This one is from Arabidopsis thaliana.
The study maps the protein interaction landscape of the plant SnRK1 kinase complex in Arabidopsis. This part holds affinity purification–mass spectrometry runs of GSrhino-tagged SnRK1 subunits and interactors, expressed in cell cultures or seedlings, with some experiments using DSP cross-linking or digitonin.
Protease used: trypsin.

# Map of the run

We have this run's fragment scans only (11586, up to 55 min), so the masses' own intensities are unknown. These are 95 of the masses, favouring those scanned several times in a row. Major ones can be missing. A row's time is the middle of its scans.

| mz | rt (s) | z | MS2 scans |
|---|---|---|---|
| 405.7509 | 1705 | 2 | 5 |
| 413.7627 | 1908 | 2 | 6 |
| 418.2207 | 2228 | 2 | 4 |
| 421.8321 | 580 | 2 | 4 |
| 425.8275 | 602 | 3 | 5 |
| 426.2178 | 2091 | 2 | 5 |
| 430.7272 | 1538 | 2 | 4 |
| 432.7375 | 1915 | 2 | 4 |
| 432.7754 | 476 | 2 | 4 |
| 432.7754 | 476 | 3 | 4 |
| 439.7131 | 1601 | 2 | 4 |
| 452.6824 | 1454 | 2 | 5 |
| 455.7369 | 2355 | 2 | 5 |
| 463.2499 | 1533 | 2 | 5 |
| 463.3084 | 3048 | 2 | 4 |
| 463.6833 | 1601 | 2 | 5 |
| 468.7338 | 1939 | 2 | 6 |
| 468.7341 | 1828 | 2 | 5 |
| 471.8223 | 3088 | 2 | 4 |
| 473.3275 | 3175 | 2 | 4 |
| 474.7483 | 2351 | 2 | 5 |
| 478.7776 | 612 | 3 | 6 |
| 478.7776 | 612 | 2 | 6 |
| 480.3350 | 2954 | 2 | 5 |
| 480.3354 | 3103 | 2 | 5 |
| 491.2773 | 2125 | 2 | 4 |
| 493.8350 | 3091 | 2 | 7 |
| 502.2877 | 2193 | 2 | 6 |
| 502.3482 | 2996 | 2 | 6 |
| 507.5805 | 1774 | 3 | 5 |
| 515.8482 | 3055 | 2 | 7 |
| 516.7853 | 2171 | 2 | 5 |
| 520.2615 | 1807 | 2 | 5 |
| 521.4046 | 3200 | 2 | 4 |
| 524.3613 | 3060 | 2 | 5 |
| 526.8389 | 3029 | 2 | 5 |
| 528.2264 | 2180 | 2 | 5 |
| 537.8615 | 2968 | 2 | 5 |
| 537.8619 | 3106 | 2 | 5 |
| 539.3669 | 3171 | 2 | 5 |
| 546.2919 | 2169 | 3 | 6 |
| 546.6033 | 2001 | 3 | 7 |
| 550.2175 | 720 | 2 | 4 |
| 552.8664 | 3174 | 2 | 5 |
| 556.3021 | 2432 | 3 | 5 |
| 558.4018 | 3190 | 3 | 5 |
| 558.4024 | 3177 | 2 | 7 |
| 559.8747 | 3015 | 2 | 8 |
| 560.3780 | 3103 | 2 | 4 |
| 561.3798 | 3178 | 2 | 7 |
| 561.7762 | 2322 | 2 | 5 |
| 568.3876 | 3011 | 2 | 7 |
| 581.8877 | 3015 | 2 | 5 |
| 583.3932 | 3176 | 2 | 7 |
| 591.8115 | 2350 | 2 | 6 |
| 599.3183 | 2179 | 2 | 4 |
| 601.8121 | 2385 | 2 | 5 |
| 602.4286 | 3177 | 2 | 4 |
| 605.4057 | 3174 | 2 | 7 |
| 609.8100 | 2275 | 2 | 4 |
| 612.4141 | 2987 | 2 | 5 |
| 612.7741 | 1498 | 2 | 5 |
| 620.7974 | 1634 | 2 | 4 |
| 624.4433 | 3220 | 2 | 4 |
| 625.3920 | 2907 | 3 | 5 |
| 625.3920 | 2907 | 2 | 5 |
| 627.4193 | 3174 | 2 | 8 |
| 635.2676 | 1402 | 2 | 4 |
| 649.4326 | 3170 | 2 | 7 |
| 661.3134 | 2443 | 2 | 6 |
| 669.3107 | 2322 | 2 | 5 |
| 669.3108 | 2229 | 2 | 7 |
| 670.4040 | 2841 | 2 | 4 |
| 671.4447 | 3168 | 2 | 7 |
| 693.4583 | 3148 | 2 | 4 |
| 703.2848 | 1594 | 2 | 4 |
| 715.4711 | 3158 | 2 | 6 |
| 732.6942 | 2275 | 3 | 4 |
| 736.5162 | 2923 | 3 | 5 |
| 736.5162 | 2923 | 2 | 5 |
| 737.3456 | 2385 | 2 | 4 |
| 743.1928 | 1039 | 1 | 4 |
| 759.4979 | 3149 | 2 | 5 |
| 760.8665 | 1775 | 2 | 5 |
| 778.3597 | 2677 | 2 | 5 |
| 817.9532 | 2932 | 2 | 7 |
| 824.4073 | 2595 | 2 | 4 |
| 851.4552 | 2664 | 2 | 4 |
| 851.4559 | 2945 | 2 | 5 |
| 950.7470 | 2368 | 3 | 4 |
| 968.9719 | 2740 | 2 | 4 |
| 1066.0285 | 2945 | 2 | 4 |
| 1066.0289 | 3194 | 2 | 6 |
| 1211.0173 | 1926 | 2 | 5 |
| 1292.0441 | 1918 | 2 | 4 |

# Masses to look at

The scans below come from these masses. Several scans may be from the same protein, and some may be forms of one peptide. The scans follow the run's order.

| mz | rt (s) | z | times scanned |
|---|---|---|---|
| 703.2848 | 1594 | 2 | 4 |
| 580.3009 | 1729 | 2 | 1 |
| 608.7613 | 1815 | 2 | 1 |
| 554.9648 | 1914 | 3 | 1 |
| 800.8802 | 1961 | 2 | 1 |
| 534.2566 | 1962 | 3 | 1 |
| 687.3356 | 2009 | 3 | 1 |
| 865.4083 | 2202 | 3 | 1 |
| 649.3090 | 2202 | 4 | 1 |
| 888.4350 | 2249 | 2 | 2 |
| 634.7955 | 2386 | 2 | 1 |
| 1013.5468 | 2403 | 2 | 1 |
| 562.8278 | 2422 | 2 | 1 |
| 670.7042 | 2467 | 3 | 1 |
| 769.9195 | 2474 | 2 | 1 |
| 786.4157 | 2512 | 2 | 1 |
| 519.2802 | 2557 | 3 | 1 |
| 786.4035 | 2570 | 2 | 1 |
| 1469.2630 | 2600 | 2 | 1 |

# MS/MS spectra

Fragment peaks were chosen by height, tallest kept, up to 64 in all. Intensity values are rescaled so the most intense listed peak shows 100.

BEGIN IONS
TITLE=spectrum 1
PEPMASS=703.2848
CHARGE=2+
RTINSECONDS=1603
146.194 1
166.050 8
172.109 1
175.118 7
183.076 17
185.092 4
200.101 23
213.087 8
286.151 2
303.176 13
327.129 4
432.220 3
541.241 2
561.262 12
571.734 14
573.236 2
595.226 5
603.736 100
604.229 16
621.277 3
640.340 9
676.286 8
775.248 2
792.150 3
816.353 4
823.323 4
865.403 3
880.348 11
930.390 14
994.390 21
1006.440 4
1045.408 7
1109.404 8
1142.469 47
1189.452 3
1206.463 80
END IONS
Assignments:
172.109	a2
175.118	y1
183.076	b2-NH3
185.092	internal-PD-CO
200.101	b2
213.087	internal-PD
286.151	y2-NH3
303.176	y2
327.129	internal-PDN
432.220	y3
561.262	y4
571.734	y10-CH4SO²⁺
595.226	y10-NH3²⁺
603.736	y10²⁺
676.286	y5
823.323	y6
880.348	y7
930.390	y8-CH4SO
994.390	y8
1045.408	y9-CH4SO
1109.404	y9
1142.469	y10-CH4SO
1189.452	y10-NH3
1206.463	y10
Proposed sequence: AQPDNGM(+15.99)DEEQR [very high]
Source protein: Protein RRC1 (RRC1, Q9C5J3)

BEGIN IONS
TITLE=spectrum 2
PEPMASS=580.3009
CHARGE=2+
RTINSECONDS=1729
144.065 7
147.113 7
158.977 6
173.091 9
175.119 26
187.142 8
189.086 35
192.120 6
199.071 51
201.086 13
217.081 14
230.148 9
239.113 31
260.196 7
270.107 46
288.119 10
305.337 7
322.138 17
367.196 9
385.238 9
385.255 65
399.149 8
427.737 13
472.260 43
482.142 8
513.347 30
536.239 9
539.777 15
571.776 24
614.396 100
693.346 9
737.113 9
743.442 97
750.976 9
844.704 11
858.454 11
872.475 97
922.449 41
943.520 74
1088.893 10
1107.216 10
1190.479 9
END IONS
Assignments:
173.091	internal-TA
175.119	y1
189.086	a2
199.071	b2-H2O
201.086	internal-AE
217.081	b2
230.148	internal-TK
270.107	b3-H2O
288.119	b3
385.255	y3
399.149	b4-H2O
427.737	y7-H2O²⁺
472.260	y8²⁺
513.347	y4
614.396	y5
743.442	y6
872.475	y7
943.520	y8
Proposed sequence: DTAEETKPLR [very high]
Source protein: CHD3-type chromatin-remodeling factor PICKLE (PKL, Q9S775)

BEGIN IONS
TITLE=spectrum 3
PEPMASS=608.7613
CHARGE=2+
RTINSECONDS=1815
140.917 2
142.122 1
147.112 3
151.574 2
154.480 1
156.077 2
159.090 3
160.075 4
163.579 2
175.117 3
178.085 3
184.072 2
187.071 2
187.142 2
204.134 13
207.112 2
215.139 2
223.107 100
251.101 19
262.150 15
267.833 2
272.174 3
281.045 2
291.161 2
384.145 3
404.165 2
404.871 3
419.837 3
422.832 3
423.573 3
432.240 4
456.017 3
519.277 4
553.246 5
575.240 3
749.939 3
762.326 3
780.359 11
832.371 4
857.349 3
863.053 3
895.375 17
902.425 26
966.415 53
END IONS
Assignments:
147.112	y1
187.071	internal-AD
204.134	y2
223.107	a2
251.101	b2
432.240	y4
519.277	y5
780.359	y7
895.375	y8
966.415	y9
Proposed sequence: SYADNM(+15.99)SDIGK [very high]
Source protein: Protein RRC1 (RRC1, Q9C5J3)

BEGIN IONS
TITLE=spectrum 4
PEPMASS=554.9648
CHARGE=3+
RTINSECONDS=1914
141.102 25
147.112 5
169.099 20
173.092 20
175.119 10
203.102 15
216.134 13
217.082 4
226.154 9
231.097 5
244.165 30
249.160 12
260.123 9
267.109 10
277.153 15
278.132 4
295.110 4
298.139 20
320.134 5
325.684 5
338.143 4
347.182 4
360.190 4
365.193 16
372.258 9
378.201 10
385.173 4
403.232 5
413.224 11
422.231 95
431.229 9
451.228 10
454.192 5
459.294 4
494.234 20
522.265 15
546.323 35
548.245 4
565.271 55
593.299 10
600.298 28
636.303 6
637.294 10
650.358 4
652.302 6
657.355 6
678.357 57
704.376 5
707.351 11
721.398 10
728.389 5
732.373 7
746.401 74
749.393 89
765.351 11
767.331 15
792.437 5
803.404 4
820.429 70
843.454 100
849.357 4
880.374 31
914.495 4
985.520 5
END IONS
Assignments:
141.102	internal-AP-CO
147.112	y1
169.099	internal-AP
216.134	internal-SK
217.082	internal-ES
226.154	y2-H2O
244.165	y2
267.109	internal-HE
298.139	internal-PAE
320.134	internal-HEA-H2O
338.143	internal-HEA
347.182	b3-H2O
365.193	b3
372.258	y3
385.173	internal-PAES
413.224	y8-H2O²⁺
422.231	y8²⁺
451.228	internal-LHEA
459.294	y4
494.234	b4
546.323	y5
548.245	b5-NH3
565.271	b5
600.298	internal-PAESSK
650.358	a6
657.355	y6-H2O
678.357	b6
721.398	a7
728.389	y7-H2O
746.401	y7
749.393	b7
792.437	a8
803.404	b8-NH3
820.429	b8
843.454	y8
914.495	y9
985.520	y10
Proposed sequence: NLHEALAAPAESSKPK [very high]
Source protein: Protein METHYLENE BLUE SENSITIVITY 2 (MBS2, Q9FFD8)

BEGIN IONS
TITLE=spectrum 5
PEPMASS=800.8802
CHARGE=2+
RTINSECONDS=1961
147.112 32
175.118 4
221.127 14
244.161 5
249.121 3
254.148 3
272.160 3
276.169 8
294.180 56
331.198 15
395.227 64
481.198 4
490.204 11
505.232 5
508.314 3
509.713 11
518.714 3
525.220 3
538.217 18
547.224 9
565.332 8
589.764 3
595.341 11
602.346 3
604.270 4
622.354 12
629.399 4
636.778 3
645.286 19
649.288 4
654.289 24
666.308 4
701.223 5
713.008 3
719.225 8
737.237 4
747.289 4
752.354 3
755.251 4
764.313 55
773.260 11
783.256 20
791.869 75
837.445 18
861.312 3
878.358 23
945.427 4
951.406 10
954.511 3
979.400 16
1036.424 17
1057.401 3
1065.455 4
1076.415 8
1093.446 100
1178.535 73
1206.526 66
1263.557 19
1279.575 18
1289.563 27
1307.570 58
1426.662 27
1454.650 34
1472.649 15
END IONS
Assignments:
147.112	y1
221.127	internal-TF-CO
249.121	internal-TF
254.148	internal-GIT-H2O
272.160	internal-GIT
276.169	y2-H2O
294.180	y2
395.227	y3
481.198	b10-H2O²⁺
490.204	b10²⁺
505.232	b5
508.314	y4
509.713	b11-H2O²⁺
518.714	b11²⁺
538.217	b12-H2O²⁺
547.224	b12²⁺
565.332	y5
622.354	y6
645.286	b14-H2O²⁺
649.288	b7
654.289	b14²⁺
747.289	b8-NH3
764.313	b8
791.869	precursor-H2O²⁺
837.445	y8
878.358	b9
951.406	a10
979.400	b10
1036.424	b11
1065.455	a12
1076.415	b12-NH3
1093.446	b12
1178.535	a13
1206.526	b13
1279.575	a14
1289.563	b14-H2O
1307.570	b14
1454.650	b15
Proposed sequence: RSSSSGSDNTGGITFK [very high]
Source protein: Protein RRC1 (RRC1, Q9C5J3)

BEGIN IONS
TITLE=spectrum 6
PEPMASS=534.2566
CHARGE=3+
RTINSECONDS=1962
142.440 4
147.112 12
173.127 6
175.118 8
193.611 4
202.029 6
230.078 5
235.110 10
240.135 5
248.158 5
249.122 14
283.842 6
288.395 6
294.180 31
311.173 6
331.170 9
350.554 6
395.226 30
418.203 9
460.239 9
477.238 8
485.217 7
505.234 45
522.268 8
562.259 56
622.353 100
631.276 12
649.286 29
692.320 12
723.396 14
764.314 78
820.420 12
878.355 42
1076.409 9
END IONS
Same neutral mass as scan 5, in a different charge state and at about the same time. Shared peaks include scan 5's b5, b7, b8, b9, y1, y2, y3 and y6.
Assignments:
147.112	y1
230.078	internal-DN
249.122	internal-TF
294.180	y2
331.170	b3
395.226	y3
418.203	b4
477.238	a5
505.234	b5
562.259	b6
622.353	y6
631.276	b7-H2O
649.286	b7
723.396	y7
764.314	b8
820.420	y8-NH3
878.355	b9
1076.409	b12-NH3
Proposed sequence: RSSSSGSDNTGGITFK [very high]
Source protein: Protein RRC1 (RRC1, Q9C5J3)

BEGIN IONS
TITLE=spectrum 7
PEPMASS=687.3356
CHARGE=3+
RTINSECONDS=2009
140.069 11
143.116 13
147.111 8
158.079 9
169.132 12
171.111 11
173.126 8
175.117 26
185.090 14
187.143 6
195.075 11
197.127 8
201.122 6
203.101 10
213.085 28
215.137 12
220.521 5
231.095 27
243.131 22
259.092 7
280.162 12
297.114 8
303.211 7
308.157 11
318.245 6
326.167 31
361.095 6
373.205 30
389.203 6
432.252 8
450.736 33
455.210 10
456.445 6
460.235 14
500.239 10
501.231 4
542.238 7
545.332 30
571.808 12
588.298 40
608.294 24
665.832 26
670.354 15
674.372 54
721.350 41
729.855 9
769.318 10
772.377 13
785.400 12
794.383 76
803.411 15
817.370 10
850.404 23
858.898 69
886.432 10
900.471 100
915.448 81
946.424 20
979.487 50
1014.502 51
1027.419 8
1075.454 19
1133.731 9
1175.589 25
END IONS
Assignments:
147.111	y1
187.143	internal-TL-CO
197.127	internal-TL-H2O
203.101	a2
213.085	b2-H2O
215.137	internal-TL
231.095	b2
243.131	internal-LE
303.211	y2
326.167	b3-H2O
432.252	y3
450.736	y7²⁺
455.210	b4-H2O
545.332	y4
571.808	y9²⁺
665.832	y11²⁺
674.372	y5
721.350	y12-NH3²⁺
729.855	y12²⁺
769.318	b7-H2O
785.400	y6-H2O
794.383	y13²⁺
803.411	y6
850.404	y14-NH3²⁺
858.898	y14²⁺
900.471	y7
915.448	y15²⁺
1014.502	y8
Proposed sequence: ETLEEQGMKNPEEIERK [very high]
Source protein: Protein RRC1 (RRC1, Q9C5J3)

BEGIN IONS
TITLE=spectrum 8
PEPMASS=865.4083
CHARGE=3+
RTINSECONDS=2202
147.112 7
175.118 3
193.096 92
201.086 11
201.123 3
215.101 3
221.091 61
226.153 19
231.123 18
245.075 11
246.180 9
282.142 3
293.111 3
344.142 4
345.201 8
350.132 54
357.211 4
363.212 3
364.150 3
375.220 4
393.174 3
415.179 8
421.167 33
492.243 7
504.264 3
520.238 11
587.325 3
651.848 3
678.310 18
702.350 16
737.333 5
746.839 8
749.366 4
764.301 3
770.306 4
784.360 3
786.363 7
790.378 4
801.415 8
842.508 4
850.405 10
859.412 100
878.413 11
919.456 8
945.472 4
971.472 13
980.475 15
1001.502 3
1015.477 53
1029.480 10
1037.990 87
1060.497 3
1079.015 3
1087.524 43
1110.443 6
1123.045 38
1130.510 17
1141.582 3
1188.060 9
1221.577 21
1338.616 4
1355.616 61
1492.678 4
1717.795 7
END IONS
Assignments:
147.112	y1
193.096	a2
201.086	internal-EA
215.101	internal-VD
221.091	b2
226.153	internal-PK
245.075	internal-DE
246.180	y2
293.111	internal-YE
344.142	internal-VDE
350.132	b3
357.211	y3-H2O
363.212	internal-PKH
364.150	internal-YEA
375.220	y3
393.174	a4
415.179	internal-EAVD
421.167	b4
492.243	a5
504.264	y4
520.238	b5
678.310	y11²⁺
746.839	y12²⁺
764.301	b7
790.378	b14²⁺
850.405	y14-H2O²⁺
859.412	y14²⁺
878.413	y7
971.472	y16-H2O²⁺
980.475	y16²⁺
1015.477	y8
1029.480	y17-NH3²⁺
1037.990	y17²⁺
1079.015	y18-NH3²⁺
1087.524	y18²⁺
1123.045	y19²⁺
1130.510	y9
1221.577	b11-H2O
1355.616	y11
1492.678	y12
Proposed sequence: GYEAVDEIPKHPQN(+0.98)HSTWEEVK [very high]
Source protein: Protein RRC1 (RRC1, Q9C5J3)

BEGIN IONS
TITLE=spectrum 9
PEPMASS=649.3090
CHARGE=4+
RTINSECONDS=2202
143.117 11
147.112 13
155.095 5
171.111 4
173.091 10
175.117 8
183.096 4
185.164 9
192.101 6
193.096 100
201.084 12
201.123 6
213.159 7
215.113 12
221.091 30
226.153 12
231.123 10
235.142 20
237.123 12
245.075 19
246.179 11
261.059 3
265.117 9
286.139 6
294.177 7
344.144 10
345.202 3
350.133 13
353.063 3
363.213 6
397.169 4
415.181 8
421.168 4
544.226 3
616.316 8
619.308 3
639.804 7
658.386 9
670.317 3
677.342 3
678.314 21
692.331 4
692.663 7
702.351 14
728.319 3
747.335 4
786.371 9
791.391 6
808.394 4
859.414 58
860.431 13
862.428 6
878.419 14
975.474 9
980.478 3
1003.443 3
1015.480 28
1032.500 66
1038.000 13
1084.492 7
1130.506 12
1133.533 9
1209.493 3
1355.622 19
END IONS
Same neutral mass as scan 8, at another charge and at about the same time. Recurring here: that scan's y7, y8, y9, y11, y11²⁺, y14²⁺, y16²⁺ and y17²⁺.
Assignments:
143.117	internal-AV-CO
147.112	y1
171.111	internal-AV
173.091	internal-EA-CO
193.096	a2
201.084	internal-EA
221.091	b2
226.153	internal-PK
245.075	internal-DE
246.179	y2
286.139	internal-AVD
344.144	internal-VDE
350.133	b3
363.213	internal-PKH
415.181	internal-EAVD
421.168	b4
678.314	y11²⁺
692.331	y17³⁺
692.663	y17³⁺ 13C
791.391	y6
859.414	y14²⁺
878.419	y7
980.478	y16²⁺
1015.480	y8
1038.000	y17²⁺
1130.506	y9
1355.622	y11
Proposed sequence: GYEAVDEIPKHPQN(+0.98)HSTWEEVK [high]
Source protein: Protein RRC1 (RRC1, Q9C5J3)

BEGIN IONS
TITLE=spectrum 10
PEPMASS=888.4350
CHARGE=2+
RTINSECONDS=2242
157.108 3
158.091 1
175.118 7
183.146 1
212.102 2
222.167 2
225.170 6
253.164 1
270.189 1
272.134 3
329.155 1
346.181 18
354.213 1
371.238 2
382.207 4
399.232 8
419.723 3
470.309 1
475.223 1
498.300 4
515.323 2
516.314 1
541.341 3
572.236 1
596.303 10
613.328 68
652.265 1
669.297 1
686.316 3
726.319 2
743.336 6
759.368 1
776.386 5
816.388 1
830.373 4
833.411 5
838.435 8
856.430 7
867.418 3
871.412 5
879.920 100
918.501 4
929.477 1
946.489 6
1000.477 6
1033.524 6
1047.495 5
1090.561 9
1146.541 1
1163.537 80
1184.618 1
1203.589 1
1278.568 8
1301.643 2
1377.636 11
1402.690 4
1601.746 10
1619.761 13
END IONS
Assignments:
157.108	y1-H2O
158.091	y1-NH3
175.118	y1
212.102	internal-PN
253.164	b2-NH3
270.189	b2
272.134	y2-NH3
329.155	y3-NH3
346.181	y3
371.238	a3
382.207	b3-NH3
399.232	b3
470.309	a4
475.223	y4
498.300	b4
572.236	y5-NH3
596.303	b5-NH3
613.328	b5
669.297	y6-NH3
686.316	y6
726.319	y7-NH3
743.336	y7
759.368	b6-NH3
776.386	b6
816.388	b7-NH3
830.373	y8
833.411	b7
879.920	precursor-NH3²⁺
918.501	a8
929.477	b8-NH3
946.489	b8
1000.477	y10
1033.524	b9
1090.561	b10
1163.537	y11
1278.568	y12
1301.643	b12
1377.636	y13
1601.746	b15
1619.761	y15
Proposed sequence: RLEVDYGLSGPNEGNR [very high]
Source protein: Protein RRC1 (RRC1, Q9C5J3)

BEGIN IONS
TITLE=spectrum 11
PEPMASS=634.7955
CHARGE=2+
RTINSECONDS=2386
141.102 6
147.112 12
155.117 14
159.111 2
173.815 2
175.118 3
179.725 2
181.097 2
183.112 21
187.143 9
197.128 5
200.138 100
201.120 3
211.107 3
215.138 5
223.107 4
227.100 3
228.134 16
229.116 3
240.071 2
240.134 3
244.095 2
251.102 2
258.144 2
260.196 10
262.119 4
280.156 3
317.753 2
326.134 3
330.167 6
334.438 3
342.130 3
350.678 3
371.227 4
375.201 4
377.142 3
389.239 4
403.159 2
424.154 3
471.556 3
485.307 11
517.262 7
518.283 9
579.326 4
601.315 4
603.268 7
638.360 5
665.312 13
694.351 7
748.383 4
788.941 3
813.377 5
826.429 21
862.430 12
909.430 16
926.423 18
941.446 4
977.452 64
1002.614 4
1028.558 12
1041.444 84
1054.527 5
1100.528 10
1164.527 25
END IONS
Assignments:
147.112	y1
200.138	a2
211.107	b2-NH3
228.134	b2
229.116	internal-ID
260.196	y2
262.119	internal-NF
326.134	b3-NH3
371.227	y3-H2O
377.142	internal-DNF
389.239	y3
424.154	internal-FM(+15.99)E
518.283	y4
601.315	y5-CH4SO
665.312	y5
748.383	y6-CH4SO
862.430	y7-CH4SO
926.423	y7
977.452	y8-CH4SO
1041.444	y8
Proposed sequence: NIDNFM(+15.99)EELK [very high]
Source protein: Protein RRC1 (RRC1, Q9C5J3)

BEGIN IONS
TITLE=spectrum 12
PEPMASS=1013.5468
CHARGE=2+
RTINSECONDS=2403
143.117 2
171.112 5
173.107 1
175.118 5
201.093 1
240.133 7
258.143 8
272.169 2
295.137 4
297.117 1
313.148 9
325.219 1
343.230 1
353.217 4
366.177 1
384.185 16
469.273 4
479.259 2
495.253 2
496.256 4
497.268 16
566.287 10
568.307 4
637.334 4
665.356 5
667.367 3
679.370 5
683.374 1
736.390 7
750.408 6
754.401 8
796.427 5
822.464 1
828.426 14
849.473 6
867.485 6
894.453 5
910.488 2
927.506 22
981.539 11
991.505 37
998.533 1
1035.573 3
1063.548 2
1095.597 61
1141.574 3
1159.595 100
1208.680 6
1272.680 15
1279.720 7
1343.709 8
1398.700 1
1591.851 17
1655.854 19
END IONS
Assignments:
143.117	a2
171.112	b2
175.118	y1
240.133	b3-H2O
258.143	b3
295.137	internal-PSQ-H2O
313.148	internal-PSQ
353.217	b4-H2O
384.185	internal-PSQA
497.268	internal-PSQAL
665.356	b7-H2O
736.390	y14²⁺
754.401	b8
796.427	y16-CH4SO²⁺
828.426	y16²⁺
849.473	b9-H2O
867.485	b9
894.453	y8
927.506	y9-CH4SO
981.539	precursor-CH4SO²⁺
991.505	y9
1035.573	b11
1095.597	y11-CH4SO
1159.595	y11
1208.680	y12-CH4SO
1272.680	y12
1279.720	y13-CH4SO
1343.709	y13
1591.851	y16-CH4SO
1655.854	y16
Proposed sequence: AVSLPSQALPAPPPGHM(+15.99)AIR [high]
Source protein: Protein RRC1 (RRC1, Q9C5J3)

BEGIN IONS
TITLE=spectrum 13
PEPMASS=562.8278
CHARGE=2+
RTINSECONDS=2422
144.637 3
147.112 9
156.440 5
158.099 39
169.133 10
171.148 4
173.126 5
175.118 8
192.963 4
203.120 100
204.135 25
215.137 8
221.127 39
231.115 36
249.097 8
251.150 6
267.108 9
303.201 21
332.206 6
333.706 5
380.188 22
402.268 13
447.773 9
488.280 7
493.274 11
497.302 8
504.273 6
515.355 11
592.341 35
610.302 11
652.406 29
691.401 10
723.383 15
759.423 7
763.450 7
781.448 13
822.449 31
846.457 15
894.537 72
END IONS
Assignments:
147.112	y1
203.120	a2
204.135	y2
231.115	b2
249.097	internal-EH-H2O
251.150	internal-HL
267.108	internal-EH
303.201	y3
380.188	internal-LEH
402.268	y4
447.773	y8²⁺
493.274	internal-LEHL
497.302	y9²⁺
515.355	y5
610.302	b5
652.406	y6
723.383	b6
763.450	y7-H2O
781.448	y7
822.449	b7
894.537	y8
Proposed sequence: MVLEHLVVGK [very high]
Source protein: CHD3-type chromatin-remodeling factor PICKLE (PKL, Q9S775)

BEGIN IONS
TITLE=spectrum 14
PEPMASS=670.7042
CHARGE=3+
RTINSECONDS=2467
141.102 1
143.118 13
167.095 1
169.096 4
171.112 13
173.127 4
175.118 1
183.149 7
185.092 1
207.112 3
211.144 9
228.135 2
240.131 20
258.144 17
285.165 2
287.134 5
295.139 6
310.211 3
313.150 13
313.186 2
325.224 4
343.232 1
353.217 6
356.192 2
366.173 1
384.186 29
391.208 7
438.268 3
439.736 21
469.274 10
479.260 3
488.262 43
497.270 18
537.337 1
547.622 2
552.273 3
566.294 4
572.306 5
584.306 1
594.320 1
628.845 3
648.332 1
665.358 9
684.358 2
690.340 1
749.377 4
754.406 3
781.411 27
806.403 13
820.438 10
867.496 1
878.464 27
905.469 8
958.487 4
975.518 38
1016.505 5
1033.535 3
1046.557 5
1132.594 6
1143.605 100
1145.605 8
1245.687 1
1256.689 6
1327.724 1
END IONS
Relative to scan 12, the neutral mass is about 15.99 Da lighter. Recurring here: scan 12's b2, b3, b8, b9 and y1. Shifted by that mass: that scan's y8 to 878.464, y9 to 975.518, y11 to 1143.605, y12 to 1256.689, y13 to 1327.724.
Assignments:
141.102	internal-PA-CO
143.118	a2
169.096	internal-PA
171.112	b2
175.118	y1
183.149	internal-LP-CO
185.092	internal-PS
211.144	internal-LP
240.131	b3-H2O
258.144	b3
287.134	internal-SQA
295.139	internal-PSQ-H2O
313.150	internal-PSQ
313.186	internal-QAL
353.217	b4-H2O
384.186	internal-PSQA
391.208	y7²⁺
439.736	y8²⁺
488.262	y9²⁺
497.270	internal-PSQAL
572.306	y11²⁺
594.320	internal-PSQALP
628.845	y12²⁺
665.358	b7-H2O
684.358	y6
754.406	b8
781.411	y7
820.438	y16²⁺
867.496	b9
878.464	y8
958.487	y9-NH3
975.518	y9
1046.557	y10
1143.605	y11
1256.689	y12
1327.724	y13
Proposed sequence: AVSLPSQALPAPPPGHMAIR [very high]
Source protein: Protein RRC1 (RRC1, Q9C5J3)

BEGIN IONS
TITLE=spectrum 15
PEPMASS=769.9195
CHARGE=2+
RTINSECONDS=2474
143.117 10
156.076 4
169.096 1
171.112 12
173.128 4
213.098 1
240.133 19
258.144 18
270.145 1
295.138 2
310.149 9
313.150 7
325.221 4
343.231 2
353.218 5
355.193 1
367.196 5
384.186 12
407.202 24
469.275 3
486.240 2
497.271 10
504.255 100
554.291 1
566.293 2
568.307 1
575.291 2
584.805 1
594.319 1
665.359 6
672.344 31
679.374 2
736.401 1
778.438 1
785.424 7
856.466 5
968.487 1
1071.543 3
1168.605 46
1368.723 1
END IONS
Against scan 14, the neutral mass is about 471.27 Da lighter. Recurring here: scan 14's b2 and b3. Shifted by that mass: that scan's y6 to 213.098 (y2 here), y7 to 310.149 (y3 here), y8 to 407.202 (y4 here), y9 to 504.255 (y5 here), y10 to 575.291 (y6 here).
Assignments:
143.117	a2
156.076	y1
169.096	internal-PA
171.112	b2
213.098	y2
240.133	b3-H2O
258.144	b3
295.138	internal-PSQ-H2O
310.149	y3
313.150	internal-PSQ
353.218	b4-H2O
384.186	internal-PSQA
407.202	y4
497.271	internal-PSQAL
504.255	y5
575.291	y6
584.805	y12²⁺
594.319	internal-PSQALP
665.359	b7-H2O
672.344	y7
736.401	b8-H2O
785.424	y8
856.466	y9
1168.605	y12
1368.723	y14
Proposed sequence: AVSLPSQALPAPPPGH [very high]
Source protein: Protein RRC1 (RRC1, Q9C5J3)

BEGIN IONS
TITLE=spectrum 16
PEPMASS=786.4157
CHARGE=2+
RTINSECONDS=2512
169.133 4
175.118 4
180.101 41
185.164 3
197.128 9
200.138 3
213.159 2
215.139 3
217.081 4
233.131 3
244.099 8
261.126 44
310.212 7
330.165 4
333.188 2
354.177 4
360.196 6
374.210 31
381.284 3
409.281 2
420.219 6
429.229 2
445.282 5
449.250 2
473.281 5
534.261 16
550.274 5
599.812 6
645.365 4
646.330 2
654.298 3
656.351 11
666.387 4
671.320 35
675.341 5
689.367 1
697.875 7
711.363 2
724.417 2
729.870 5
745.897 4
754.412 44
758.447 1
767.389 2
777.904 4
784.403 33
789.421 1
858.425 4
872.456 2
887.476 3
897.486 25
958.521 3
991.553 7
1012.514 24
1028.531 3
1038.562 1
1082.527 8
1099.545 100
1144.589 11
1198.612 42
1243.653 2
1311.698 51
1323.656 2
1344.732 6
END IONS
Assignments:
175.118	y1
185.164	internal-LV-CO
197.128	b2-CH4SO
213.159	internal-LV
233.131	a2
261.126	b2
310.212	b3-CH4SO
333.188	y3
360.196	internal-M(+15.99)LV
374.210	b3
409.281	b4-CH4SO
420.219	y4
445.282	a4
449.250	y8²⁺
473.281	b4
534.261	y5
550.274	y10²⁺
599.812	y11²⁺
654.298	y6-NH3
656.351	y12²⁺
671.320	y6
675.341	b6
697.875	y13-CH4SO²⁺
724.417	b7-CH4SO
729.870	y13²⁺
754.412	precursor-CH4SO²⁺
777.904	precursor-NH3²⁺
784.403	y7
897.486	y8
1012.514	y9
1038.562	b9
1082.527	y10-NH3
1099.545	y10
1198.612	y11
1311.698	y12
Proposed sequence: LM(+15.99)LVSDILHNSSAR [moderate] / LM(+15.99)LVSDIIHNSSAR [very low]
These differ only by I and L, which have the same mass.
Source protein: Protein RRC1 (RRC1, Q9C5J3) (or a close relative)
Probable co-eluting peptide: TDLVGEAELGSVVQR/2 at m/z 786.91, with b2 217.081, b3 330.165, y6 645.365, y7 758.447, y11 1144.589, y12 1243.653

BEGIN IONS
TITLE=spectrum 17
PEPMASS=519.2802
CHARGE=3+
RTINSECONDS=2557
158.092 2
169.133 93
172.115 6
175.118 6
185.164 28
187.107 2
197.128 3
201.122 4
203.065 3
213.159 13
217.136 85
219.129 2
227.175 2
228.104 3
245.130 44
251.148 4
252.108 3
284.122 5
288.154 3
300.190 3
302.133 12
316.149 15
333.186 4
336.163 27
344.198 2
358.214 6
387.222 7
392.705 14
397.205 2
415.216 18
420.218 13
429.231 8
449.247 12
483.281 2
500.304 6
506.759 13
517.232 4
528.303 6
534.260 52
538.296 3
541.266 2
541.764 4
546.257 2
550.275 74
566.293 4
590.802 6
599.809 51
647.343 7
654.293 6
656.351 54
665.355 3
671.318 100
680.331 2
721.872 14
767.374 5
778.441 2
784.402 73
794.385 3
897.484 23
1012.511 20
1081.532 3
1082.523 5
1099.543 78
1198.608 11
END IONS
Assignments:
158.092	y1-NH3
175.118	y1
185.164	internal-LV-CO
187.107	internal-VS
203.065	internal-SD
213.159	internal-LV
217.136	a2
227.175	internal-IL
245.130	b2
251.148	internal-LH
252.108	internal-HN
284.122	internal-VSD-H2O
300.190	internal-LVS
302.133	internal-VSD
316.149	internal-SDI
333.186	y3
336.163	y6²⁺
344.198	internal-MLV
358.214	b3
392.705	y7²⁺
415.216	internal-LVSD
420.218	y4
429.231	internal-SDIL
449.247	y8²⁺
506.759	y9²⁺
517.232	y5-NH3
534.260	y5
541.266	y10-H2O²⁺
541.764	y10-NH3²⁺
550.275	y10²⁺
590.802	y11-H2O²⁺
599.809	y11²⁺
647.343	y12-H2O²⁺
654.293	y6-NH3
656.351	y12²⁺
671.318	y6
721.872	y13²⁺
767.374	y7-NH3
784.402	y7
897.484	y8
1012.511	y9
1081.532	y10-H2O
1082.523	y10-NH3
1099.543	y10
1198.608	y11
Proposed sequence: LMLVSDILHNSSAR [moderate] / LMLVSDIIHNSSAR [very low]
These differ only by I and L, which have the same mass.
Source protein: Protein RRC1 (RRC1, Q9C5J3) (or a close relative)

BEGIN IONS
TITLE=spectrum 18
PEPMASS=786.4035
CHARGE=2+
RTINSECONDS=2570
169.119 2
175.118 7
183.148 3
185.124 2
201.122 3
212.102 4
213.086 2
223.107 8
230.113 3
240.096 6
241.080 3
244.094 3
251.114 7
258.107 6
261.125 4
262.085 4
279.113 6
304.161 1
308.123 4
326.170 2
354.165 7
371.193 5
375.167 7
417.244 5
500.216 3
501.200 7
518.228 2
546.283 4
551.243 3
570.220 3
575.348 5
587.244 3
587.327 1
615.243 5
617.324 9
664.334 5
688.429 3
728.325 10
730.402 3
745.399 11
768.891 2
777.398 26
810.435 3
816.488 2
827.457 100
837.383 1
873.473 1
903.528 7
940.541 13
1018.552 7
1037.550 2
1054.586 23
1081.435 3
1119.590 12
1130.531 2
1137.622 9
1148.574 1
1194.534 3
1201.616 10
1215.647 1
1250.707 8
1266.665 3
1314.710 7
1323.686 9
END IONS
Assignments:
175.118	y1
230.113	a2
240.096	b2-H2O
241.080	b2-NH3
258.107	b2
261.125	internal-LM(+15.99)
262.085	internal-M(+15.99)N
304.161	y2
354.165	b3-NH3
371.193	b3
375.167	internal-LM(+15.99)N
417.244	y3
500.216	b4-H2O
501.200	b4-NH3
518.228	b4
546.283	y4
615.243	b5-NH3
617.324	y5
728.325	b6-NH3
730.402	y6
777.398	precursor-H2O²⁺
810.435	y7-NH3
827.457	y7
940.541	y8
1037.550	y9-NH3
1054.586	y9
1137.622	y10-CH4SO
1201.616	y10
1250.707	y11-CH4SO
1314.710	y11
Proposed sequence: QELM(+15.99)NLPIAELER [high]
Source protein: Protein RRC1 (RRC1, Q9C5J3)

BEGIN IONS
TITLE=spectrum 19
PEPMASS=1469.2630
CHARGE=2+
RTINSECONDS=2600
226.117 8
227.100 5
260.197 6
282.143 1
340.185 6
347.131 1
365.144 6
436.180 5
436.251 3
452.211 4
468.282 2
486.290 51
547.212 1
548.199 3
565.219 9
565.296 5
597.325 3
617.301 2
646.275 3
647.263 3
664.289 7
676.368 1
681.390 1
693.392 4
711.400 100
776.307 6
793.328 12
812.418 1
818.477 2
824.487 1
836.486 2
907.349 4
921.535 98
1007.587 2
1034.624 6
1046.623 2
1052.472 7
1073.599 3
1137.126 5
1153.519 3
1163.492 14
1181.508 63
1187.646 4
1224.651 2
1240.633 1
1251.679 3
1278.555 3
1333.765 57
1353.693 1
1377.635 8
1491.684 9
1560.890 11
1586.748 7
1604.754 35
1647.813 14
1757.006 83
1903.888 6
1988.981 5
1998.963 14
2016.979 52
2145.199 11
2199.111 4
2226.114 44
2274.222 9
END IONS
Assignments:
226.117	internal-PQ
227.100	internal-EP
260.197	y2
340.185	internal-PEL
347.131	b3-H2O
365.144	b3
436.180	b4
436.251	internal-PIPQ
452.211	internal-PQPE
468.282	y4-H2O
486.290	y4
547.212	b5-H2O
548.199	b5-NH3
565.219	b5
565.296	internal-PQPEL
597.325	y5-NH3
646.275	b6-H2O
647.263	b6-NH3
664.289	b6
693.392	y6-H2O
711.400	y6
776.307	b7-NH3
793.328	b7
824.487	y7
907.349	b8-NH3
921.535	y8
1007.587	y18²⁺
1034.624	y9
1052.472	b9
1153.519	a10
1163.492	b10-H2O
1181.508	b10
1251.679	y22²⁺
1278.555	b11
1333.765	y12
1377.635	b12
1491.684	b13
1560.890	y14
1586.748	b14-H2O
1604.754	b14
1757.006	y16
1903.888	b17
1988.981	a18
1998.963	b18-H2O
2016.979	b18
2145.199	y19
2274.222	y20
Proposed sequence: NSYAEVEMKEPVNLPTTIPIPQPELK [very high]
Source protein: Protein RRC1 (RRC1, Q9C5J3)

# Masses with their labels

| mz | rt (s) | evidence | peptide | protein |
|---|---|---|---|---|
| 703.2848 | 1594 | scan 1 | AQPDNGM(+15.99)DEEQR | RRC1 |
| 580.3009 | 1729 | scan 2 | DTAEETKPLR | PKL |
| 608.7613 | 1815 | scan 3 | SYADNM(+15.99)SDIGK | RRC1 |
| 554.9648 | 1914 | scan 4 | NLHEALAAPAESSKPK | MBS2 |
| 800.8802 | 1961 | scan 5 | RSSSSGSDNTGGITFK | RRC1 |
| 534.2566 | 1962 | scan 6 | RSSSSGSDNTGGITFK | RRC1 |
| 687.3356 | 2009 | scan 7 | ETLEEQGMKNPEEIERK | RRC1 |
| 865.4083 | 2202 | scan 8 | GYEAVDEIPKHPQN(+0.98)HSTWEEVK | RRC1 |
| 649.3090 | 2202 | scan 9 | GYEAVDEIPKHPQN(+0.98)HSTWEEVK | RRC1 |
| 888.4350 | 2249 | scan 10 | RLEVDYGLSGPNEGNR | RRC1 |
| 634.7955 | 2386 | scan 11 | NIDNFM(+15.99)EELK | RRC1 |
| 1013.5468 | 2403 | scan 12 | AVSLPSQALPAPPPGHM(+15.99)AIR | RRC1 |
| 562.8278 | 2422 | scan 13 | MVLEHLVVGK | PKL |
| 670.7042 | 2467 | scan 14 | AVSLPSQALPAPPPGHMAIR | RRC1 |
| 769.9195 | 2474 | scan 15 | AVSLPSQALPAPPPGH | RRC1 |
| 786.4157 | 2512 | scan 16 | LM(+15.99)LVSDILHNSSAR (I or L uncertain) | RRC1 (or a close relative) |
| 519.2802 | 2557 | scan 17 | LMLVSDILHNSSAR (I or L uncertain) | RRC1 (or a close relative) |
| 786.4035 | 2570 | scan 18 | QELM(+15.99)NLPIAELER | RRC1 |
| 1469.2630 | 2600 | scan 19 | NSYAEVEMKEPVNLPTTIPIPQPELK | RRC1 |

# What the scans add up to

- Scans 1, 3, 5, 6, 7, 8, 9, 10, 11, 12, 14, 15, 16, 17, 18 and 19: 12 peptides of Protein RRC1 (RRC1, Q9C5J3). These scans cover residues 121-130, 260-279, 498-511, 603-613, 629-641, 672-693, 701-726, 756-771, 785-796, 811-827 and 834-849 of its 946 residues. 1 of the peptides could also come from a close relative.
- Scans 2 and 13: 2 peptides of CHD3-type chromatin-remodeling factor PICKLE (PKL, Q9S775). These scans cover residues 737-746 and 1334-1343 of its 1384 residues.